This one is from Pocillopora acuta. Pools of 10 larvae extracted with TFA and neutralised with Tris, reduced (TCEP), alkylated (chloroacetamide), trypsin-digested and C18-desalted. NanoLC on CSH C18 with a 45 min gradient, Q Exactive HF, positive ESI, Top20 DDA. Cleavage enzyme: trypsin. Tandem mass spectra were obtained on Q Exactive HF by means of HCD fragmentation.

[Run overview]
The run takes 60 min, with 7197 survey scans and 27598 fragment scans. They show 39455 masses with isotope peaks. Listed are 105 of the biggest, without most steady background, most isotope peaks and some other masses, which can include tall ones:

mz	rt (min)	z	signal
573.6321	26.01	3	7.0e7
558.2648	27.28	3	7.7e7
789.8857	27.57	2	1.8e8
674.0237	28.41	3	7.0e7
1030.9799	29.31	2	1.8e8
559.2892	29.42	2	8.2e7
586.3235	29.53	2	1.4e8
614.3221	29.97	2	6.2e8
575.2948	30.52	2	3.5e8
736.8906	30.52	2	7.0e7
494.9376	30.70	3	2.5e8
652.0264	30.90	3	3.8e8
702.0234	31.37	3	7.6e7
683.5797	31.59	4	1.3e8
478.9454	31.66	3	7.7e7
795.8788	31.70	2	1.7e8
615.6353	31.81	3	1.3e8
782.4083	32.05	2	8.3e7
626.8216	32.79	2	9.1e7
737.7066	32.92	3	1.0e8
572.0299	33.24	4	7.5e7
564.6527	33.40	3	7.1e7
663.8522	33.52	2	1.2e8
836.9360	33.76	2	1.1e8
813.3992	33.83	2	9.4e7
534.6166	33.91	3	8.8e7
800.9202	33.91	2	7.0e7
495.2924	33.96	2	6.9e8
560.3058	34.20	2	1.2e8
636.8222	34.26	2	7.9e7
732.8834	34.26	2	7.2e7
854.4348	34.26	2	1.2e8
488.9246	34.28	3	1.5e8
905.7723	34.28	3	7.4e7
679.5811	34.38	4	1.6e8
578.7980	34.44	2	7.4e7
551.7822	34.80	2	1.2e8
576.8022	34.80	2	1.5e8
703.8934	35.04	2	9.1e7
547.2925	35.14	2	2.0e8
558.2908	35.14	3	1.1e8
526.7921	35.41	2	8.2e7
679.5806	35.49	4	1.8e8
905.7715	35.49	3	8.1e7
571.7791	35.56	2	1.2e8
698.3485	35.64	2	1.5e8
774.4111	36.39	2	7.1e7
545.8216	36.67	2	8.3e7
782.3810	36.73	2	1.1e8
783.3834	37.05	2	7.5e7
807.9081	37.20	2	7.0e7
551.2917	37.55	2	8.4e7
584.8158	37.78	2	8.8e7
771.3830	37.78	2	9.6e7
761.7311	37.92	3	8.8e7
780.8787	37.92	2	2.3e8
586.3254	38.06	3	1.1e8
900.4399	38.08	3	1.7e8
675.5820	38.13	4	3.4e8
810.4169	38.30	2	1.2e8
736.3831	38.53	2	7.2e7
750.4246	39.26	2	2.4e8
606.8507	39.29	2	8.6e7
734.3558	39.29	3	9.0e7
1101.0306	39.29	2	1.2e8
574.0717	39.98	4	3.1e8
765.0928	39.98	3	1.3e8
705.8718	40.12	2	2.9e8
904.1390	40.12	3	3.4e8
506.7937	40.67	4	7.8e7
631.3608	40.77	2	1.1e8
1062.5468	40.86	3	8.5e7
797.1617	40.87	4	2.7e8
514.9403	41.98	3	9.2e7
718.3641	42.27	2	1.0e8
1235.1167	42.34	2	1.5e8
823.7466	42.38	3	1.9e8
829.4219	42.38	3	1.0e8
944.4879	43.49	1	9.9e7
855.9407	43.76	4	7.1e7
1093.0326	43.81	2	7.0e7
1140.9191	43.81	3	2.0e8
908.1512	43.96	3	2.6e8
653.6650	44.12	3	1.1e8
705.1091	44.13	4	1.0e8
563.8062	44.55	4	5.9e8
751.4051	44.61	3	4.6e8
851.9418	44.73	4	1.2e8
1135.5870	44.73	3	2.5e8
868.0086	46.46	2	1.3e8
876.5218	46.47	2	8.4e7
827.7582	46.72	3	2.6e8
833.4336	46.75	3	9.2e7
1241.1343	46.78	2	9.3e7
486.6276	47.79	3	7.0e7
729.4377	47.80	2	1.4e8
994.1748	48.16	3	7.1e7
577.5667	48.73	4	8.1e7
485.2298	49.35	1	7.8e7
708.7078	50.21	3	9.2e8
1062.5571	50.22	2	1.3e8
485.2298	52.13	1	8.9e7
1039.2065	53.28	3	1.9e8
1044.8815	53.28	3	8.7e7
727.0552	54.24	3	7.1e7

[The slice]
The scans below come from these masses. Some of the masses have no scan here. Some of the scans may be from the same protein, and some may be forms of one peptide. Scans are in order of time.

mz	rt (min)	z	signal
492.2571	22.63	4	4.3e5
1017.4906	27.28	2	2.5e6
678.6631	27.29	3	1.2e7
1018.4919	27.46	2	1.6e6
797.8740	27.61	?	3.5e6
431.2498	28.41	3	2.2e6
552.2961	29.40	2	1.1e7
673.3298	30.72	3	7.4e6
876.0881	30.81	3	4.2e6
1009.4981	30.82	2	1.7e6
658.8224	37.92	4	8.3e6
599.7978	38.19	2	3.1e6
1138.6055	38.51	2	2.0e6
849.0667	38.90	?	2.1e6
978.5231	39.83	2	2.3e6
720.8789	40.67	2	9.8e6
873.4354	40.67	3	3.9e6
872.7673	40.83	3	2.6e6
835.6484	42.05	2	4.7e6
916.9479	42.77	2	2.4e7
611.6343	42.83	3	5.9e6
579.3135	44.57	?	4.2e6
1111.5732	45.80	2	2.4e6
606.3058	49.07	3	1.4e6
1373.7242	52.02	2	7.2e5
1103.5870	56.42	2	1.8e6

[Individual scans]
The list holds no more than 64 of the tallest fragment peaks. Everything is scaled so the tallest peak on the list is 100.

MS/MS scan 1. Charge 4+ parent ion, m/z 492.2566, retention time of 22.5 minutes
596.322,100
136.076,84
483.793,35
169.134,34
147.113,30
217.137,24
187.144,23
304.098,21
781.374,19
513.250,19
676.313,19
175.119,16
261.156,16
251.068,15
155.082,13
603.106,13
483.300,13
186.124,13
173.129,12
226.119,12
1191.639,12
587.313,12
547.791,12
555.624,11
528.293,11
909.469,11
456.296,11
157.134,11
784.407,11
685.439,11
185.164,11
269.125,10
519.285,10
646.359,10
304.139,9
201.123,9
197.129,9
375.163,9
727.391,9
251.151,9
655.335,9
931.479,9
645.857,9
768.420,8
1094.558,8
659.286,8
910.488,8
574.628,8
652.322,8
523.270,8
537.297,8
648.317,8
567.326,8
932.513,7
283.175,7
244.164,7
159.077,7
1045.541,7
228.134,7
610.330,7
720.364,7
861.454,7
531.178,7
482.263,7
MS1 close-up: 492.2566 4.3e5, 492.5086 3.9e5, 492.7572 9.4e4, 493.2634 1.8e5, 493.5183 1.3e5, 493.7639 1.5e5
Assignment: IMGPNYVPGKKEDLYNK
Probability correct: 99%
Fragment assignments: y10 2+ 596.32, immonium Y 136.08, int. VP-CO 169.13, y1 147.11, a2 217.14, y6 781.37, b5 513.25, b6 676.31, y2 261.16, int. GP 155.08, int. GK 186.12, y10 1191.64, y10-H2O 2+ 587.31, y9 2+ 547.79, y14 3+ 555.62, y7 909.47, y13 2+ 784.41, int. GPN 269.13, y8 2+ 519.29, y11 2+ 13C 646.36, int. VP 197.13, int. PNY 375.16, y12 2+ 727.39, y11 2+ 645.86, b6-NH3 659.29, y15 3+ 574.63, y5 652.32, y13 3+ 523.27, y4 537.30, a6 648.32, int. PGK 283.18, y15 2+ 861.45

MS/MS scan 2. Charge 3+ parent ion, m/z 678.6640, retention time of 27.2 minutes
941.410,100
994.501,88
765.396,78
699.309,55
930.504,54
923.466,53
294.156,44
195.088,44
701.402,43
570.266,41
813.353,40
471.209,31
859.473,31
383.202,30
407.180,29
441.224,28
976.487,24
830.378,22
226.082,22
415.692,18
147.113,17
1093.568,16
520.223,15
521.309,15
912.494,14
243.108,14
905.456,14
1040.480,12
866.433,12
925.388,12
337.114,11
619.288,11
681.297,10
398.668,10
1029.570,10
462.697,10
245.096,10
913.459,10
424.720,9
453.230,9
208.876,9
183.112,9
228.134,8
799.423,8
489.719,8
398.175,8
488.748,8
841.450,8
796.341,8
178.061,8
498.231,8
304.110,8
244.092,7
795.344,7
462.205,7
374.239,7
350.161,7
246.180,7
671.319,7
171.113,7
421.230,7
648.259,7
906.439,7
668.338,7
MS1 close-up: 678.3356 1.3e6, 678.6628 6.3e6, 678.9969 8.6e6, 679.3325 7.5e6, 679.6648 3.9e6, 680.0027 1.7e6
Assignment: GHVFEENQVAGTPM[Oxidation]FQVK
Probability correct: 99%
Fragment assignments: b8 941.41, y9 994.50, y6 765.40, b6 699.31, y9-CH4SO 930.50, y8 923.47, b3 294.16, b2 195.09, y6-CH4SO 701.40, b5 570.27, b7 813.35, b8 2+ 471.21, y8-CH4SO 859.47, y6 2+ 383.20, b7 2+ 407.18, b4 441.22, y9-H2O 976.49, int. EN-H2O 226.08, y1 147.11, y10 1093.57, int. PM[Oxidation]FQ 520.22, y4 521.31, int. NQ 243.11, y8-H2O 905.46, b9 1040.48, int. PM[Oxidation]FQV 619.29, b6-H2O 681.30, b7-NH3 2+ 398.67, y10-CH4SO 1029.57, b8-NH3 2+ 462.70, int. PM[Oxidation] 245.10, y7-H2O 2+ 424.72, y8-H2O 2+ 453.23, int. QV 228.13, b7-H2O 2+ 398.18, y9-H2O 2+ 488.75, int. EN 244.09, b7-H2O 795.34, b8-H2O 2+ 462.21, y3 374.24, b6 2+ 350.16, y2 246.18, a6 671.32, int. VA 171.11, y8-NH3 906.44, y5 668.34

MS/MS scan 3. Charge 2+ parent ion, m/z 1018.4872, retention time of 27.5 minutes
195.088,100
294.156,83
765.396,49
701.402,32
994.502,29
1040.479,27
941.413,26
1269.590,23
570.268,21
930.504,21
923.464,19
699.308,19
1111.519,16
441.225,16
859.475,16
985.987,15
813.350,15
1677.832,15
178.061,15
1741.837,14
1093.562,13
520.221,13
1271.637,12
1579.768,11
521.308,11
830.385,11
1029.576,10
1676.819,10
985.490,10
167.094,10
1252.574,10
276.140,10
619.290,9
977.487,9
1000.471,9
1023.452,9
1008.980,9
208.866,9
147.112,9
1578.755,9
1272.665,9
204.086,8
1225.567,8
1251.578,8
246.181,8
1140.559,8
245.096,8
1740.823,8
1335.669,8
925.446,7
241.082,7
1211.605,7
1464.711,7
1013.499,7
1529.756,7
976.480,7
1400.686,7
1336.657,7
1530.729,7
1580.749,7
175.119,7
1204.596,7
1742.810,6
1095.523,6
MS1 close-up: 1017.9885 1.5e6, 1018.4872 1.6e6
Assignment: GHVFEENQVAGTPM[Oxidation]FQVK via the M+2 peak
Probability correct: 95%
Fragment assignments: b2 195.09, b3 294.16, y6 765.40, y6-CH4SO 701.40, y9 994.50, b9 1040.48, b8 941.41, b12 1269.59, b5 570.27, y9-CH4SO 930.50, y8 923.46, b6 699.31, b10 1111.52, b4 441.23, parent-CH4SO 2+ 13C 985.99, b7 813.35, y15-CH4SO 13C 1677.83, y15 13C 1741.84, y10 1093.56, int. PM[Oxidation]FQ 520.22, y4 521.31, y10-CH4SO 1029.58, y15-CH4SO 1676.82, parent-CH4SO 2+ 985.49, a2 167.09, b12-H2O 13C 1252.57, int. PM[Oxidation]FQV 619.29, y9-H2O 13C 977.49, b9-NH3 1023.45, parent-NH3 2+ 1008.98, y1 147.11, b12-H2O 1251.58, y2 246.18, int. PM[Oxidation] 245.10, y15 1740.82, y12 1335.67, y13 1464.71, y14-CH4SO 1529.76, y9-H2O 976.48, y11-NH3 1204.60

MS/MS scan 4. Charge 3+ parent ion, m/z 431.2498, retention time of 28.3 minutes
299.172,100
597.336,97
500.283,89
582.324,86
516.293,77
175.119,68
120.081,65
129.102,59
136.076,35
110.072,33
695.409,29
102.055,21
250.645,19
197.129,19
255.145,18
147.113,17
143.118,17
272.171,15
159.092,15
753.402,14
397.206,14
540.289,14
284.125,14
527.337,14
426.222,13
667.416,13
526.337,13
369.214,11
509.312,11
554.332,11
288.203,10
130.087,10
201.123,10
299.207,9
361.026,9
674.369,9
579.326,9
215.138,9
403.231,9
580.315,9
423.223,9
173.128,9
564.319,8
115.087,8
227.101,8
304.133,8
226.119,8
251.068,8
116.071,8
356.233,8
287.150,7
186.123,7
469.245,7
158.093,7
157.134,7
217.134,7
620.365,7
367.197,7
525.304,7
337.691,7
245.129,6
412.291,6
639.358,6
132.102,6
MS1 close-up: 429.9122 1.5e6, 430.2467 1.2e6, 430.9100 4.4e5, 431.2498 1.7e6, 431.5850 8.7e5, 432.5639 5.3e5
Assignment: KGLPEGIPPLDR
Probability correct: 99%
Fragment assignments: y5 2+ 299.17, y5 597.34, y4 500.28, b6 582.32, y1 175.12, b7 695.41, immonium E 102.06, y4 2+ 250.65, int. GLPE 397.21, int. PEG 284.13, a7 667.42, a6 554.33, b3 299.21, y5-H2O 579.33, y3 403.23, y5-NH3 580.32, int. PPLD 423.22, b6-H2O 564.32, int. PE 227.10, b2 186.12, y1-NH3 158.09, b5 525.30

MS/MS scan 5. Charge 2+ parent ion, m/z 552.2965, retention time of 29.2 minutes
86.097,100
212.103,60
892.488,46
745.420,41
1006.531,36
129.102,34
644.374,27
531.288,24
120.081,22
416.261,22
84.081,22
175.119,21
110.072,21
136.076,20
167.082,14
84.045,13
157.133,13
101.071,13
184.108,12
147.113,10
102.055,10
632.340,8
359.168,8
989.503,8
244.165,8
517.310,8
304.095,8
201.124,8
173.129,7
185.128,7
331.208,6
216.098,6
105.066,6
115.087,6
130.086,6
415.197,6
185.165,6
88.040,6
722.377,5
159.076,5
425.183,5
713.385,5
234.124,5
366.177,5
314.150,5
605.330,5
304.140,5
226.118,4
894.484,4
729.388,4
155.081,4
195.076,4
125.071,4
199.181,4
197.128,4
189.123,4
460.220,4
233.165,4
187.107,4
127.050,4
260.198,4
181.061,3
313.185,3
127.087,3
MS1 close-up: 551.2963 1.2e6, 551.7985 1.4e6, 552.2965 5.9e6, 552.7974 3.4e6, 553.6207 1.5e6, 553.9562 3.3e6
Assignment: PNFTIDQIR
Probability correct: 99%
Fragment assignments: immonium L/I 86.10, b2 212.10, y7 892.49, y6 745.42, y8 1006.53, y5 644.37, y4 531.29, immonium F 120.08, y3 416.26, y1 175.12, immonium Q-NH3 84.05, immonium Q 101.07, a2 184.11, b3 359.17, y8-NH3 989.50, immonium D 88.04, b2-NH3 195.08, b4 460.22

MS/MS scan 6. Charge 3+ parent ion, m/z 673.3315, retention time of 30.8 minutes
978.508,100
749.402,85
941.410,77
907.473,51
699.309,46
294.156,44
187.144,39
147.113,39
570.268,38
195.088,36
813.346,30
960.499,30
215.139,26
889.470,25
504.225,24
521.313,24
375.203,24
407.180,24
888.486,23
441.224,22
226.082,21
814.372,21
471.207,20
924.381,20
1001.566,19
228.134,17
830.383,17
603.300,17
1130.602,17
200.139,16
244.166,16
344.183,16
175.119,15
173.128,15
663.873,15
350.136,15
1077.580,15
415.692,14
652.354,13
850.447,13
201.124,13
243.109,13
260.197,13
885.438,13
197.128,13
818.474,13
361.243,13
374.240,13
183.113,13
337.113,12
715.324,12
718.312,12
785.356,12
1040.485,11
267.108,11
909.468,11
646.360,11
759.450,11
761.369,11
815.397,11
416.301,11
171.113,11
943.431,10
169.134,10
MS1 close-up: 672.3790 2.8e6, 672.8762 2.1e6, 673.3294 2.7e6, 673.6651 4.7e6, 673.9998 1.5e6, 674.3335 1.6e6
Compared with scan 2, this peptide measures about 16.00 Da lighter. Shared peaks include that scan's b7, b7 2+, b8, b8 2+, b9, y1, y3 and y4. Shifted by that mass, divided by the ion's charge: that scan's y5 to 652.35, y6 to 749.40, y6 2+ to 375.20, y8 to 907.47, y9 to 978.51.
Assignment: GHVFEENQVAGTPMFQVK
Probability correct: 99%
Fragment assignments: y9 978.51, y6 749.40, b8 941.41, y8 907.47, b6 699.31, b3 294.16, y1 147.11, b5 570.27, b2 195.09, b7 813.35, y9-H2O 960.50, y8-H2O 889.47, int. PMFQ 504.23, y4 521.31, y6 2+ 375.20, b7 2+ 407.18, b4 441.22, b15-NH3 2+ 814.37, b8 2+ 471.21, b8-NH3 924.38, int. QV 228.13, int. PMFQV 603.30, int. QV-CO 200.14, y10 1077.58, y5 652.35, y7 850.45, int. NQ 243.11, y3 374.24, a7 785.36, b9 1040.49, int. VA 171.11

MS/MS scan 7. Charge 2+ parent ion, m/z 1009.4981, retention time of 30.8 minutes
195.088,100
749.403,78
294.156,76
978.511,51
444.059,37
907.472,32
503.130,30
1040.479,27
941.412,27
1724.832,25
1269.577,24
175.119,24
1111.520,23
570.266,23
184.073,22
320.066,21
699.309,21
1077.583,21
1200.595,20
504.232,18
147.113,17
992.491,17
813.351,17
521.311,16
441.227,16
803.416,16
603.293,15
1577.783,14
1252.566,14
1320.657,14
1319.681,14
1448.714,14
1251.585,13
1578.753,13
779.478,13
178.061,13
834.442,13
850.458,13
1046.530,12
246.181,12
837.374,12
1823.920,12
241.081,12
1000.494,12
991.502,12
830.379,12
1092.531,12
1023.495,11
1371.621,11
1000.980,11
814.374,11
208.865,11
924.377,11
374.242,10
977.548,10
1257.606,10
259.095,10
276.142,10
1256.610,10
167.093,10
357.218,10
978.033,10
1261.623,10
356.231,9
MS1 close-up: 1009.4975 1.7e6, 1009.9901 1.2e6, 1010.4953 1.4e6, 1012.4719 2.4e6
The same neutral mass as scan 6, at another charge and at about the same time. Recurring here: scan 6's y1, y3, y4, y6, y7, y8, y9 and y10.
Assignment: GHVFEENQVAGTPMFQVK
Probability correct: 99%
Fragment assignments: b2 195.09, y6 749.40, b3 294.16, y9 978.51, y8 907.47, b9 1040.48, b8 941.41, y15 1724.83, b12 1269.58, b10 1111.52, b5 570.27, b6 699.31, y10 1077.58, int. PMFQ 504.23, y1 147.11, b7 813.35, y4 521.31, b4 441.23, int. PMFQV 603.29, y14 1577.78, b12-NH3 1252.57, y12 1319.68, y13 1448.71, b12-H2O 1251.59, y7 850.46, y2 246.18, y16 1823.92, int. EE-H2O 241.08, parent-H2O 2+ 1000.49, parent-NH3 2+ 1000.98, b15-NH3 2+ 814.37, b8-NH3 924.38, y3 374.24, int. EE 259.10, b3-H2O 276.14, a2 167.09, y3-NH3 357.22, y3-H2O 356.23

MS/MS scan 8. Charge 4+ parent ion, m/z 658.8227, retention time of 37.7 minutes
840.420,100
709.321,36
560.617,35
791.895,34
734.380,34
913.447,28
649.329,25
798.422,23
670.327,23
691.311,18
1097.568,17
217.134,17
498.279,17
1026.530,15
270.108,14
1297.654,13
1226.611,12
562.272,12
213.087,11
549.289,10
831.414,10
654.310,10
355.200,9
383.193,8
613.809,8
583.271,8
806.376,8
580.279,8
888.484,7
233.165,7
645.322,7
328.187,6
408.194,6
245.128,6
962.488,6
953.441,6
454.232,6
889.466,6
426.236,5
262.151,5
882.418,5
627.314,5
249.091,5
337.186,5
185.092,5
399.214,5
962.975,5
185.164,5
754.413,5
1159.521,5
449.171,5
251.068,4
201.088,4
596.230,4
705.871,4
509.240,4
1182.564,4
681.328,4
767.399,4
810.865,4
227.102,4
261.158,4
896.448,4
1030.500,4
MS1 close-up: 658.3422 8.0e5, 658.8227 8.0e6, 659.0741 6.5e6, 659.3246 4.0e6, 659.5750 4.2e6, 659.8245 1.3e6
Assignment: LFM[Oxidation]TAEPFPDGLAEAIDKGDVHSR
Probability correct: 99%
Fragment assignments: y16 2+ 840.42, b6 709.32, y16 3+ 560.62, y15 2+ 791.90, y14 2+ 734.38, y8 913.45, y12 2+ 649.33, y7 798.42, y6 670.33, b6-H2O 691.31, y10 1097.57, int. PF-CO 217.13, y4 498.28, y9 1026.53, int. PDG 270.11, y12 1297.65, y11 1226.61, b5-H2O 562.27, int. PD 213.09, y10 2+ 549.29, y16-H2O 2+ 831.41, int. PDGL 383.19, y11 2+ 613.81, int. PDGLAE 583.27, b7 806.38, b5 580.28, a2 233.17, b6-CH4SO 645.32, b3 408.19, int. PF 245.13, y18 2+ 962.49, b8 953.44, int. PDGLA 454.23, y2 262.15, int. PFPDGL 627.31, int. M[Oxidation]T 249.09, int. PD-CO 185.09, y3 399.21, int. M[Oxidation]TAE 449.17, int. AE 201.09, y13 2+ 705.87, b4 509.24, a6 681.33, int. EP 227.10, b2 261.16

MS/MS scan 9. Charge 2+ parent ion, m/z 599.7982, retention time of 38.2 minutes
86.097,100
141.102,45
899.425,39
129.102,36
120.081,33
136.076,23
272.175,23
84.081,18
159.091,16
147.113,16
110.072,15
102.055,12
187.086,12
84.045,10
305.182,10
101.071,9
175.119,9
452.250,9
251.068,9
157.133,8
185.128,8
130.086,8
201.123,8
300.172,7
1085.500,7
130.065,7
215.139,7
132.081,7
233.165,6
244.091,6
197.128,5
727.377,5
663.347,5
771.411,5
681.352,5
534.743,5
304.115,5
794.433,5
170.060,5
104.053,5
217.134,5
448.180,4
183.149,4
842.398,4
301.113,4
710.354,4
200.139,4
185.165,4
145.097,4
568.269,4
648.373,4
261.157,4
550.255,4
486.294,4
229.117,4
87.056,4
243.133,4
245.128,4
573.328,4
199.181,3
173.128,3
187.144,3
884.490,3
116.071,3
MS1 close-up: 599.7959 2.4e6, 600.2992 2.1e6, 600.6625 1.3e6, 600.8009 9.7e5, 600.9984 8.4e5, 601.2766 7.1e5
Assignment: LWGDQFFSAK
Probability correct: 99%
Fragment assignments: immonium L/I 86.10, y8 899.43, y1-H2O 129.10, immonium F 120.08, a2 272.18, immonium K-NH3 84.08, immonium W 159.09, y1 147.11, immonium Q-NH3 84.05, y3 305.18, immonium Q 101.07, y4 452.25, y1-NH3 130.09, y2-NH3 201.12, b2 300.17, y9 1085.50, int. DQ 244.09, y6 727.38, y9-NH3 2+ 534.74, int. GDQF 448.18, y7 842.40, int. GDQ 301.11, y6-NH3 710.35, y2-H2O 200.14

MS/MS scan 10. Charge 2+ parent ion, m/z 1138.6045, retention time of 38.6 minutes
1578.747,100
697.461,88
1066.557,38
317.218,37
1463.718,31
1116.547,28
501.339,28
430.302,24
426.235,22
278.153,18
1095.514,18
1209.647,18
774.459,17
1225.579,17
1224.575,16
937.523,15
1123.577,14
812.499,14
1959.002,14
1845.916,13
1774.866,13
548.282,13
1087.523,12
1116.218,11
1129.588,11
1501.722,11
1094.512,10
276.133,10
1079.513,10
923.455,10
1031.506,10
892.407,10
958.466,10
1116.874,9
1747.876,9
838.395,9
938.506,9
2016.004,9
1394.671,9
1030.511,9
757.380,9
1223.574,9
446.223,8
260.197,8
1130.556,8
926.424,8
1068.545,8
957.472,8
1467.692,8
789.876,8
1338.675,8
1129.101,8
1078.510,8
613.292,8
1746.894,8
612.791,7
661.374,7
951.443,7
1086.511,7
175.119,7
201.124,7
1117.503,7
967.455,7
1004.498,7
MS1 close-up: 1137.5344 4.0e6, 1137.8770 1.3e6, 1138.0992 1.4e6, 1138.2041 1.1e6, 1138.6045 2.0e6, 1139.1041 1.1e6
Assignment: YRVELLYEGPQDDPVALGIK via the M+1 peak
Probability correct: 99%
Fragment assignments: b13 1578.75, y7 697.46, b8 1066.56, y3 317.22, b12 1463.72, y5 501.34, y4 430.30, y12 1209.65, b6 774.46, b7 937.52, b9 1123.58, b17 1959.00, b16 1845.92, b15 1774.87, b4 548.28, parent-NH3 2+ 1129.59, b16 2+ 923.46, b14 2+ 838.40, b18 2016.00, y2 260.20, b13 2+ 789.88, parent-H2O 2+ 1129.10

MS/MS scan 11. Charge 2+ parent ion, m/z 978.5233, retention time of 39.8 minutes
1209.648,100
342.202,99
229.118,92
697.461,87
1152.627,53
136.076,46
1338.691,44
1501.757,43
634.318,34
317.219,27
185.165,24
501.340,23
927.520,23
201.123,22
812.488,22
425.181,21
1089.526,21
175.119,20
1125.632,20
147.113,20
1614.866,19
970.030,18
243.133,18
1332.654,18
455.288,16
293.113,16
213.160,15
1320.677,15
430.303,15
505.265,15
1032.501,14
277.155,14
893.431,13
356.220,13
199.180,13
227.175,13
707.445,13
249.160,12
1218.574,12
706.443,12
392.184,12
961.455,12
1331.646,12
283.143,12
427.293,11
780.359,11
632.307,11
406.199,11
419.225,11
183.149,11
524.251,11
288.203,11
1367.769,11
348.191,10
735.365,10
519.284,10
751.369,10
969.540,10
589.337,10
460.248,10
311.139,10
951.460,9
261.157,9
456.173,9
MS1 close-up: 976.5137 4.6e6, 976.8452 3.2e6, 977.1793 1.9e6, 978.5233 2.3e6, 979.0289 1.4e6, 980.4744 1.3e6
Assignment: VELLYEGPQDDPVALGIK
Probability correct: 99%
Fragment assignments: y12 1209.65, b3 342.20, b2 229.12, y7 697.46, y11 1152.63, immonium Y 136.08, y13 1338.69, y14 1501.76, y3 317.22, y5 501.34, y9 927.52, a2 201.12, y8 812.49, y1 147.11, int. EL 243.13, b4 455.29, int. YE 293.11, y13-H2O 1320.68, y4 430.30, int. LY 277.16, int. ELL 356.22, int. LL-CO 199.18, int. LL 227.18, int. LY-CO 249.16, int. GPQ 283.14, a4 427.29, int. LYE 406.20, y10-H2O 2+ 519.28, int. PQDD 456.17
Likely also present: YFNVVIEGPAETPFEGGK (2+), giving y3 261.16, b2 311.14, b3 425.18, b4 524.25, y6 634.32, y7 735.37, y10 1032.50, y11 1089.53, y13 1331.65

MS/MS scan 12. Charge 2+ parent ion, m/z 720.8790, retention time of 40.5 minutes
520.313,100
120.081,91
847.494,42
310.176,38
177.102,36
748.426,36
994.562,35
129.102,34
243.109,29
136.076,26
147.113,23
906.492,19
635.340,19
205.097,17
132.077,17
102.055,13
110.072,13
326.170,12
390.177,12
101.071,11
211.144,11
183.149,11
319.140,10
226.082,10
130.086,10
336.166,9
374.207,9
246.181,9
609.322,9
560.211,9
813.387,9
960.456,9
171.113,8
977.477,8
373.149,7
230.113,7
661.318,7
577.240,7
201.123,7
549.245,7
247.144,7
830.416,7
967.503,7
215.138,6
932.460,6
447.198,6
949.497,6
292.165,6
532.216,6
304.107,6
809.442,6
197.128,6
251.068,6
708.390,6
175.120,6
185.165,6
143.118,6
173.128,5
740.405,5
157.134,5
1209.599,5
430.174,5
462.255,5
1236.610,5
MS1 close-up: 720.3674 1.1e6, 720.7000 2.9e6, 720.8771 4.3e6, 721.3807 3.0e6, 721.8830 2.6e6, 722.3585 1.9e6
Assignment: GFNQFVLDPIYK
Probability correct: 99%
Fragment assignments: y4 520.31, immonium F 120.08, y7 847.49, y2 310.18, a2 177.10, y6 748.43, y8 994.56, y1-H2O 129.10, int. NQ 243.11, immonium Y 136.08, y1 147.11, y5 635.34, b2 205.10, int. LDP 326.17, int. FNQ 390.18, immonium Q 101.07, int. PI 211.14, int. PI-CO 183.15, b3 319.14, y1-NH3 130.09, int. PIY 374.21, b5-NH3 577.24, int. FV 247.14, b4 447.20, y2-H2O 292.17, b4-NH3 430.17
Likely also present: QLDRPGYFFEPTVFTDVK (3+), giving y2 246.18, y4 462.26, y5 609.32, y6 708.39, y7 809.44, b7 830.42, y8 906.49, b8 977.48

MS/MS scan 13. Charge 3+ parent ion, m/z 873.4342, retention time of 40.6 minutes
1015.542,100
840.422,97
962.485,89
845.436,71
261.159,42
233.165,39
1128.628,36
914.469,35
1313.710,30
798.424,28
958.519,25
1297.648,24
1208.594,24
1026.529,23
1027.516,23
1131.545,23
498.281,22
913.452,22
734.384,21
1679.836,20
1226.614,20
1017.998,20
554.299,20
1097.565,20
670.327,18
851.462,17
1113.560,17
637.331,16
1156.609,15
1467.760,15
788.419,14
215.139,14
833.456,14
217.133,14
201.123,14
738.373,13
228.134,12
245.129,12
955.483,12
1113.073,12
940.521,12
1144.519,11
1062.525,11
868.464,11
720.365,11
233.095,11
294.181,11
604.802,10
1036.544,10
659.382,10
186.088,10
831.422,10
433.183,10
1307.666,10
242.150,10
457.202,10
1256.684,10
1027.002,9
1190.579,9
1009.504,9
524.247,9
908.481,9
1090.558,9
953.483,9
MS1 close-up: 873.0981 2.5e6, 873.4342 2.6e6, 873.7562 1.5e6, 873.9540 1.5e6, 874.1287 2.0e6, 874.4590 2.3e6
Assignment: LFMTAEPFPDGLAEAIDKGDVHSR via the M+2 peak
Probability correct: 99%
Fragment assignments: y16 2+ 840.42, y18 2+ 962.49, b2 261.16, a2 233.17, y7 798.42, y12 1297.65, y11-H2O 1208.59, y9 1026.53, y4 498.28, y8 913.45, y14 2+ 734.38, y16 1679.84, y11 1226.61, y19-H2O 2+ 1018.00, y10 1097.57, y6 670.33, y14 1467.76, y2-NH3 245.13, y20 2+ 1062.53, int. MT 233.10, y11-H2O 2+ 604.80, y16-H2O 2+ 831.42, int. GLA 242.15, y19 2+ 1027.00, y9-NH3 1009.50, y18-H2O 2+ 953.48

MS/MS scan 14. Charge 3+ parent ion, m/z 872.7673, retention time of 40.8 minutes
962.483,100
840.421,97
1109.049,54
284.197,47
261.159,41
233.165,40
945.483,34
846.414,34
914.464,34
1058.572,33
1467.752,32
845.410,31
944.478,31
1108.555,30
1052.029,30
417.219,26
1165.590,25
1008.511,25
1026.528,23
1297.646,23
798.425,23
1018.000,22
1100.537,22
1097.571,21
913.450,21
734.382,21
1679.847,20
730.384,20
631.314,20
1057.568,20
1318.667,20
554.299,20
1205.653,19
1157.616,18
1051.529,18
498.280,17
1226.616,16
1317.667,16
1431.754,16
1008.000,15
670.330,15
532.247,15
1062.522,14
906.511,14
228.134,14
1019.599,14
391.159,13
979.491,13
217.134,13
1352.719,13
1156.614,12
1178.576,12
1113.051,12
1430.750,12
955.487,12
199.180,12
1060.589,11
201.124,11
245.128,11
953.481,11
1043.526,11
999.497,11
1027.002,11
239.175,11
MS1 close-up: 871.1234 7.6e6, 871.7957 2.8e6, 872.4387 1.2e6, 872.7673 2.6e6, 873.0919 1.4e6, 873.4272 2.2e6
Against scan 8, the neutral mass is about 15.98 Da lighter. Recurring here: that scan's y8, y9, y10, y11, y12, y14 2+, y16 2+ and y18 2+.
Assignment: LFMTAEPFPDGLAEAIDKGDVHSR
Probability correct: 99%
Fragment assignments: y18 2+ 962.48, y16 2+ 840.42, b2 261.16, a2 233.17, y14 1467.75, y9-H2O 1008.51, y9 1026.53, y12 1297.65, y7 798.43, y19-H2O 2+ 1018.00, b21-H2O 2+ 1100.54, y10 1097.57, y8 913.45, y14 2+ 734.38, y16 1679.85, y4 498.28, y11 1226.62, y6 670.33, y20 2+ 1062.52, y22 2+ 1178.58, y21 2+ 1113.05, y2-NH3 245.13, y18-H2O 2+ 953.48, y19 2+ 1027.00

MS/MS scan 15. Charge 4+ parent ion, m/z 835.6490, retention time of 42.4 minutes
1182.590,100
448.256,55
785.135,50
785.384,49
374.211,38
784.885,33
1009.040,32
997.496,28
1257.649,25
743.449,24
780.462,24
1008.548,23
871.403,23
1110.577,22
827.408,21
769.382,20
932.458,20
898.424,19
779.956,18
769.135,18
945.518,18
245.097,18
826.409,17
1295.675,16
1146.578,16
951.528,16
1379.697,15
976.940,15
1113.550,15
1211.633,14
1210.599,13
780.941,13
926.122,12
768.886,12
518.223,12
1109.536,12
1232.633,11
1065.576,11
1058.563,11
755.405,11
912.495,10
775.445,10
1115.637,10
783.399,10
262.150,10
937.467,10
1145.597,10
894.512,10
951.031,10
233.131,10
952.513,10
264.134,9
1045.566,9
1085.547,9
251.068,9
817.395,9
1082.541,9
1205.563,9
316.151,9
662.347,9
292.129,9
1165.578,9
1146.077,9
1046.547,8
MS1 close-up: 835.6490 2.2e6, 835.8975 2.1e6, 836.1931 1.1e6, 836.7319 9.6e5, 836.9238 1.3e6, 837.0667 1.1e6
Assignment: SDPM[Oxidation]VQC[Carbamidomethyl]TIEESGEHIVAGAGELHLEIC[Carbamidomethyl]LK via the M+1 peak
Probability correct: 55%
Other candidates: none of these, 45%
Fragment assignments: y28 4+ 13C 785.14, y28 4+ 13C2 785.38, y28 4+ 784.89, y8-NH3 1008.55, y21 2+ 13C 1146.58, y10 1211.63, y14 2+ 755.41, y7 912.50, y6 775.45, y5 662.35, y21 2+ 1146.08

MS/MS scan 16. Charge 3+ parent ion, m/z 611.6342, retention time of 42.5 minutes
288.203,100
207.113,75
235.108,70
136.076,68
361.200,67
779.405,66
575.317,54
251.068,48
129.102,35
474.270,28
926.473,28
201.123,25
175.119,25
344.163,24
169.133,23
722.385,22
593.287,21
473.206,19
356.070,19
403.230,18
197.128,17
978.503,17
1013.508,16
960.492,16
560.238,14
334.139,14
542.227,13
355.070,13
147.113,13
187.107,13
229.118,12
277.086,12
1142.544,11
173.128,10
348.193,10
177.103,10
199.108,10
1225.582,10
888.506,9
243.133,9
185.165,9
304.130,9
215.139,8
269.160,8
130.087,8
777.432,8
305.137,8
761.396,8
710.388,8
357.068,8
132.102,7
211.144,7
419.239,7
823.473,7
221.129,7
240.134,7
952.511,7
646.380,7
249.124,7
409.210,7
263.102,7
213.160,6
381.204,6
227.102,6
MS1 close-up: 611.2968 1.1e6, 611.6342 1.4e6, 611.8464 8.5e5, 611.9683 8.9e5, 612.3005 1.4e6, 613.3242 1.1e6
Assignment: AYLPVM[Oxidation]ESFGFTADLR
Probability correct: 99%
Fragment assignments: y2 288.20, a2 207.11, b2 235.11, immonium Y 136.08, y7 779.41, y5 575.32, y4 474.27, y8 926.47, int. DL-CO 201.12, y1 175.12, int. PVM[Oxidation] 344.16, int. PV-CO 169.13, y6 722.39, int. PVM[Oxidation]E 473.21, y3 403.23, int. PV 197.13, y9 1013.51, int. PVM[Oxidation]ES 560.24, int. DL 229.12, int. M[Oxidation]E 277.09, y10 1142.54, b3 348.19, y11-CH4SO 1225.58, y7-H2O 761.40, int. LP 211.14, int. FT-CO 221.13, int. FT 249.12, y7-H2O 2+ 381.20

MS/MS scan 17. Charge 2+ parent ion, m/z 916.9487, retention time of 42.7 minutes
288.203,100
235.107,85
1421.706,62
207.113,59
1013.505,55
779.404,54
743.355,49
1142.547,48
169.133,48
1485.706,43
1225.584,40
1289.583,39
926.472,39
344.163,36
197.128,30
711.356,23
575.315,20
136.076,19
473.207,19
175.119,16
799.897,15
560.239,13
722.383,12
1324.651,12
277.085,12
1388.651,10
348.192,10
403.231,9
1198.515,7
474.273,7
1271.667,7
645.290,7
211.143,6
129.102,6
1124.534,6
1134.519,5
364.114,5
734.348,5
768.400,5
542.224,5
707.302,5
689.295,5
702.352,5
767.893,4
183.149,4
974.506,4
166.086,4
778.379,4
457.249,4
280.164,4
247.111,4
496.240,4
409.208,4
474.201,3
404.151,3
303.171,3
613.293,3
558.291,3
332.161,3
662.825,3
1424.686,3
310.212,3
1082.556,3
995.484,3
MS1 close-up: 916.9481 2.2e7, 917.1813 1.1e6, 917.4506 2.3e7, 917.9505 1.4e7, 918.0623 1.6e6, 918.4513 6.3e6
The same neutral mass as scan 16, in a different charge state and at about the same time. Recurring here: that scan's y2, y3, y5, y6, y7, y8, y9 and y10.
Assignment: AYLPVM[Oxidation]ESFGFTADLR
Probability correct: 99%
Fragment assignments: y2 288.20, b2 235.11, y13-CH4SO 1421.71, a2 207.11, y9 1013.51, y7 779.40, y13 2+ 743.36, y10 1142.55, int. PV-CO 169.13, y13 1485.71, y11-CH4SO 1225.58, y11 1289.58, y8 926.47, int. PVM[Oxidation] 344.16, int. PV 197.13, y13-CH4SO 2+ 711.36, y5 575.32, immonium Y 136.08, int. PVM[Oxidation]E 473.21, y1 175.12, y14 2+ 799.90, int. PVM[Oxidation]ES 560.24, y6 722.38, y12-CH4SO 1324.65, int. M[Oxidation]E 277.09, y12 1388.65, b3 348.19, y3 403.23, y11 2+ 645.29, int. LP 211.14, y10-H2O 1124.53, int. M[Oxidation]ES 364.11, y13-H2O 2+ 734.35, y14-CH4SO 2+ 13C 768.40, int. PVM[Oxidation]ESF 707.30, y14-CH4SO 2+ 767.89, int. LP-CO 183.15, int. LPVM[Oxidation] 457.25, int. VM[Oxidation] 247.11, y11-CH4SO 2+ 613.29, y5-NH3 558.29, int. LPV 310.21

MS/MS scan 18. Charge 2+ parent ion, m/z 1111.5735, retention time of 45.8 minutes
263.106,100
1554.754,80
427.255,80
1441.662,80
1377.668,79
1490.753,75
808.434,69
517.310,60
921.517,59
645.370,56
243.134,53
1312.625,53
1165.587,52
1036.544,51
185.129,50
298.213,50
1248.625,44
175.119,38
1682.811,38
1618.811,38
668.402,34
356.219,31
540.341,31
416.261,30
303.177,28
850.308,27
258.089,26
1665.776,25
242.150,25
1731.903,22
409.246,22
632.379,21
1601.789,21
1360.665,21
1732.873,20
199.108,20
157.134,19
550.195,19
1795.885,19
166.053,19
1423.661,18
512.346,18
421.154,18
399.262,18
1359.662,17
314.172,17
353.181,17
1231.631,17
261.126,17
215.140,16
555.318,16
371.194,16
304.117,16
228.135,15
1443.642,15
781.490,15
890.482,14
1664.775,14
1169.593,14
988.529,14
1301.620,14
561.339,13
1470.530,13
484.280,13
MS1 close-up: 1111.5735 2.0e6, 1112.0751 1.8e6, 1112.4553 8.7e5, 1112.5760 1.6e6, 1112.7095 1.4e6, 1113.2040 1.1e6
Assignment: ALLELQLEM[Oxidation]EDLYQTLQR
Probability correct: 99%
Fragment assignments: y12 1554.75, b4 427.26, y11 1441.66, y11-CH4SO 1377.67, y12-CH4SO 1490.75, y6 808.43, y4 517.31, y7 921.52, y5 645.37, int. LE 243.13, y10 1312.63, y9 1165.59, y8 1036.54, b2 185.13, b3 298.21, y10-CH4SO 1248.63, y1 175.12, y13 1682.81, y13-CH4SO 1618.81, b6 668.40, int. LLE 356.22, b5 540.34, y3 416.26, y2 303.18, y13-NH3 1665.78, int. LQ 242.15, y14-CH4SO 1731.90, b4-H2O 409.25, a2 157.13, y14 1795.89, y11-H2O 1423.66, a5 512.35, a4 399.26, int. ELQ-H2O 353.18, int. TL 215.14, int. ELQ 371.19, b7 781.49, b11 1301.62, int. LELQ 484.28

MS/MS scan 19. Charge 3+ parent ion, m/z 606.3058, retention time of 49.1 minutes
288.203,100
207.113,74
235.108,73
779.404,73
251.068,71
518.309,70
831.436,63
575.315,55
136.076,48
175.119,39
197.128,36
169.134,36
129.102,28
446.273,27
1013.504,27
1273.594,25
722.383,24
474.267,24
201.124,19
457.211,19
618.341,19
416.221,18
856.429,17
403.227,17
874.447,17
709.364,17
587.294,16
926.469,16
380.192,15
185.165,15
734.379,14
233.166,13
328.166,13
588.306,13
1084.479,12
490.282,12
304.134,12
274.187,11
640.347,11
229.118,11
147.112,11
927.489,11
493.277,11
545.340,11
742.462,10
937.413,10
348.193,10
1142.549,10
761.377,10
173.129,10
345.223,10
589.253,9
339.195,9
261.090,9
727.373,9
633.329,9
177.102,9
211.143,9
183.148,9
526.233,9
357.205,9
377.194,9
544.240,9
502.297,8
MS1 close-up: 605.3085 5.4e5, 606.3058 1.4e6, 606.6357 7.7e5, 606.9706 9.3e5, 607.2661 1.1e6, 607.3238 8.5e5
Compared with scan 16, the neutral mass is about 15.99 Da lighter. The peaks in common include scan 16's y3, y4, y5, y6, y7, y8, y9 and y10.
Assignment: AYLPVMESFGFTADLR
Probability correct: 99%
Fragment assignments: y2 288.20, a2 207.11, b2 235.11, y7 779.40, y5 575.32, immonium Y 136.08, y1 175.12, int. PV 197.13, int. PV-CO 169.13, y9 1013.50, y11 1273.59, y6 722.38, y4 474.27, int. DL-CO 201.12, int. PVME 457.21, y3 403.23, y8 926.47, int. DL 229.12, b3 348.19, y10 1142.55, int. ME 261.09, int. LP 211.14, int. LP-CO 183.15, int. PVMES 544.24

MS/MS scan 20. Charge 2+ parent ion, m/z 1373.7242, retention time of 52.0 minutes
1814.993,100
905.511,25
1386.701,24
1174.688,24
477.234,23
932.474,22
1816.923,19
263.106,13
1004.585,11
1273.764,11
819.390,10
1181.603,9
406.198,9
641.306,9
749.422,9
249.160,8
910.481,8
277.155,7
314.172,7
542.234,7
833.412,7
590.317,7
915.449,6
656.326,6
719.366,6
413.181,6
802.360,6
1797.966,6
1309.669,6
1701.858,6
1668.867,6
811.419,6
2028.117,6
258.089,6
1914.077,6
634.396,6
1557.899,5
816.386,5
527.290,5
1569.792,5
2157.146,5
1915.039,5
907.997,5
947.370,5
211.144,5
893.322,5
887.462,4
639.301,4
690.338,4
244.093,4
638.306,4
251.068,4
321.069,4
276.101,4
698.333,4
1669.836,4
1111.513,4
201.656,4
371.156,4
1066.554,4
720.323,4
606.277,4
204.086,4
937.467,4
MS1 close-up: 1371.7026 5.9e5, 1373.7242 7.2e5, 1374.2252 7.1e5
Assignment: YIEAIENVPC[Carbamidomethyl]GNIVGLVGVDQFLVK
Probability correct: 99%
Fragment assignments: y17 1814.99, y8 905.51, y11 1174.69, b4 477.23, b8 932.47, y9 1004.59, y12 1273.76, b3 406.20, int. PC[Carbamidomethyl]GNIV 641.31, y6 749.42, a2 249.16, b2 277.16, int. IEA 314.17, b7 833.41, b5 590.32, b8-NH3 915.45, b6 719.37, y17-NH3 1797.97, y19 2028.12, y18 1914.08, y5 634.40, y15 1557.90, b7-NH3 816.39, y20 2157.15, y17 2+ 908.00, int. EN 244.09

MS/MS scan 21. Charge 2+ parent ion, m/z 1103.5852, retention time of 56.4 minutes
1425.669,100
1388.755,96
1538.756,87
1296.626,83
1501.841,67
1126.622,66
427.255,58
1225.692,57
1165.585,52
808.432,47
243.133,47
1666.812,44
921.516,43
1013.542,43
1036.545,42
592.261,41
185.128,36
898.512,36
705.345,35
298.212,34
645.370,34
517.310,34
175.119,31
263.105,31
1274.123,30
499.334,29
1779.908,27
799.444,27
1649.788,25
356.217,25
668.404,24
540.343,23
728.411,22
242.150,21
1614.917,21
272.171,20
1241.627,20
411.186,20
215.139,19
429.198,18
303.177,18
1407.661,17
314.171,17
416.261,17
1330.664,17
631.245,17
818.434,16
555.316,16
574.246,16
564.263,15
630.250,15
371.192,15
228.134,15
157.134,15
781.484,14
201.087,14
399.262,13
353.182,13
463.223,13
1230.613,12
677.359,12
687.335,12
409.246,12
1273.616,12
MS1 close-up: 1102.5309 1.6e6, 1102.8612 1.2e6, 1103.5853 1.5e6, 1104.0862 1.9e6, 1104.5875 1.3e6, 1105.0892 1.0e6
Against scan 18, the neutral mass is about 15.98 Da lighter. Recurring here: that scan's y2, y3, y4, y5, y6, y7, y8 and y9. Shifted by that mass: that scan's y10 to 1296.63, y11 to 1425.67, y12 to 1538.76, y13 to 1666.81, y14 to 1779.91.
Assignment: ALLELQLEMEDLYQTLQR
Probability correct: 90%
Fragment assignments: y11 1425.67, y12 1538.76, y10 1296.63, b4 427.26, y9 1165.59, y6 808.43, int. LE 243.13, y13 1666.81, y7 921.52, y8 1036.55, b2 185.13, b3 298.21, y5 645.37, y4 517.31, y1 175.12, y14 1779.91, y13-NH3 1649.79, int. LLE 356.22, b6 668.40, b5 540.34, int. LQ 242.15, int. TL 215.14, y2 303.18, y11-H2O 1407.66, y3 416.26, int. ELQ 371.19, a2 157.13, b7 781.48, a4 399.26, int. ELQ-H2O 353.18, b4-H2O 409.25

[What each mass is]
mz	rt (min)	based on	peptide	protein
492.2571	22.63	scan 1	IMGPNYVPGKKEDLYNK	Tr-type G domain-containing protein (A0A3M6TZW6)
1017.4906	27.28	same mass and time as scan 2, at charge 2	GHVFEENQVAGTPM[Oxidation]FQVK	Tr-type G domain-containing protein (A0A3M6TZW6)
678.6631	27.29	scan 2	GHVFEENQVAGTPM[Oxidation]FQVK	Tr-type G domain-containing protein (A0A3M6TZW6)
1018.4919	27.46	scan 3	GHVFEENQVAGTPM[Oxidation]FQVK via the M+2 peak	Tr-type G domain-containing protein (A0A3M6TZW6)
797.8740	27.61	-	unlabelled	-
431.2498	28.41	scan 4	KGLPEGIPPLDR	Tr-type G domain-containing protein (A0A3M6TZW6)
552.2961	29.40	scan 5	PNFTIDQIR	Tr-type G domain-containing protein (A0A3M6TZW6)
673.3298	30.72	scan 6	GHVFEENQVAGTPMFQVK	Tr-type G domain-containing protein (A0A3M6TZW6)
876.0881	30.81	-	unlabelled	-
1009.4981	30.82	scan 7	GHVFEENQVAGTPMFQVK	Tr-type G domain-containing protein (A0A3M6TZW6)
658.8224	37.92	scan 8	LFM[Oxidation]TAEPFPDGLAEAIDKGDVHSR	Tr-type G domain-containing protein (A0A3M6TZW6)
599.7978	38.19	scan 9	LWGDQFFSAK	Tr-type G domain-containing protein (A0A3M6TZW6)
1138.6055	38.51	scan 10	YRVELLYEGPQDDPVALGIK via the M+1 peak	Tr-type G domain-containing protein (A0A3M6TZW6)
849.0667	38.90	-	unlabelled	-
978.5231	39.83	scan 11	VELLYEGPQDDPVALGIK	Tr-type G domain-containing protein (A0A3M6TZW6)
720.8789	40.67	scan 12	GFNQFVLDPIYK	Tr-type G domain-containing protein (A0A3M6TZW6)
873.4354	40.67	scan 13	LFMTAEPFPDGLAEAIDKGDVHSR via the M+2 peak	Tr-type G domain-containing protein (A0A3M6TZW6)
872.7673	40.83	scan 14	LFMTAEPFPDGLAEAIDKGDVHSR	Tr-type G domain-containing protein (A0A3M6TZW6)
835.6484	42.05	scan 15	SDPM[Oxidation]VQC[Carbamidomethyl]TIEESGEHIVAGAGELHLEIC[Carbamidomethyl]LK via the M+1 peak (uncertain)	Tr-type G domain-containing protein (A0A3M6TZW6), if the peptide is right
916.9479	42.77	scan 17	AYLPVM[Oxidation]ESFGFTADLR	Tr-type G domain-containing protein (A0A3M6TZW6)
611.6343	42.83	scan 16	AYLPVM[Oxidation]ESFGFTADLR	Tr-type G domain-containing protein (A0A3M6TZW6)
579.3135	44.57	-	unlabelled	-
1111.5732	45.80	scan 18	ALLELQLEM[Oxidation]EDLYQTLQR	Tr-type G domain-containing protein (A0A3M6TZW6)
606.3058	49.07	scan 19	AYLPVMESFGFTADLR	Tr-type G domain-containing protein (A0A3M6TZW6)
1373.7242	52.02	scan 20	YIEAIENVPC[Carbamidomethyl]GNIVGLVGVDQFLVK	Tr-type G domain-containing protein (A0A3M6TZW6)
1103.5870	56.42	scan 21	ALLELQLEMEDLYQTLQR	Tr-type G domain-containing protein (A0A3M6TZW6)

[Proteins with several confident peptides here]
- Scans 1, 2, 3, 4, 5, 6, 7, 8, 9, 10, 11, 12, 13, 14, 16, 17, 18, 19, 20 and 21: 12 peptides of Tr-type G domain-containing protein (pdam_00007646, A0A3M6TZW6, Pocillopora damicornis). These scans cover residues 2-10, 163-180, 247-256, 271-282, 350-369, 412-428, 440-464, 585-608, 751-784 and 826-837 of its 842 residues. Scan 15 may belong here too.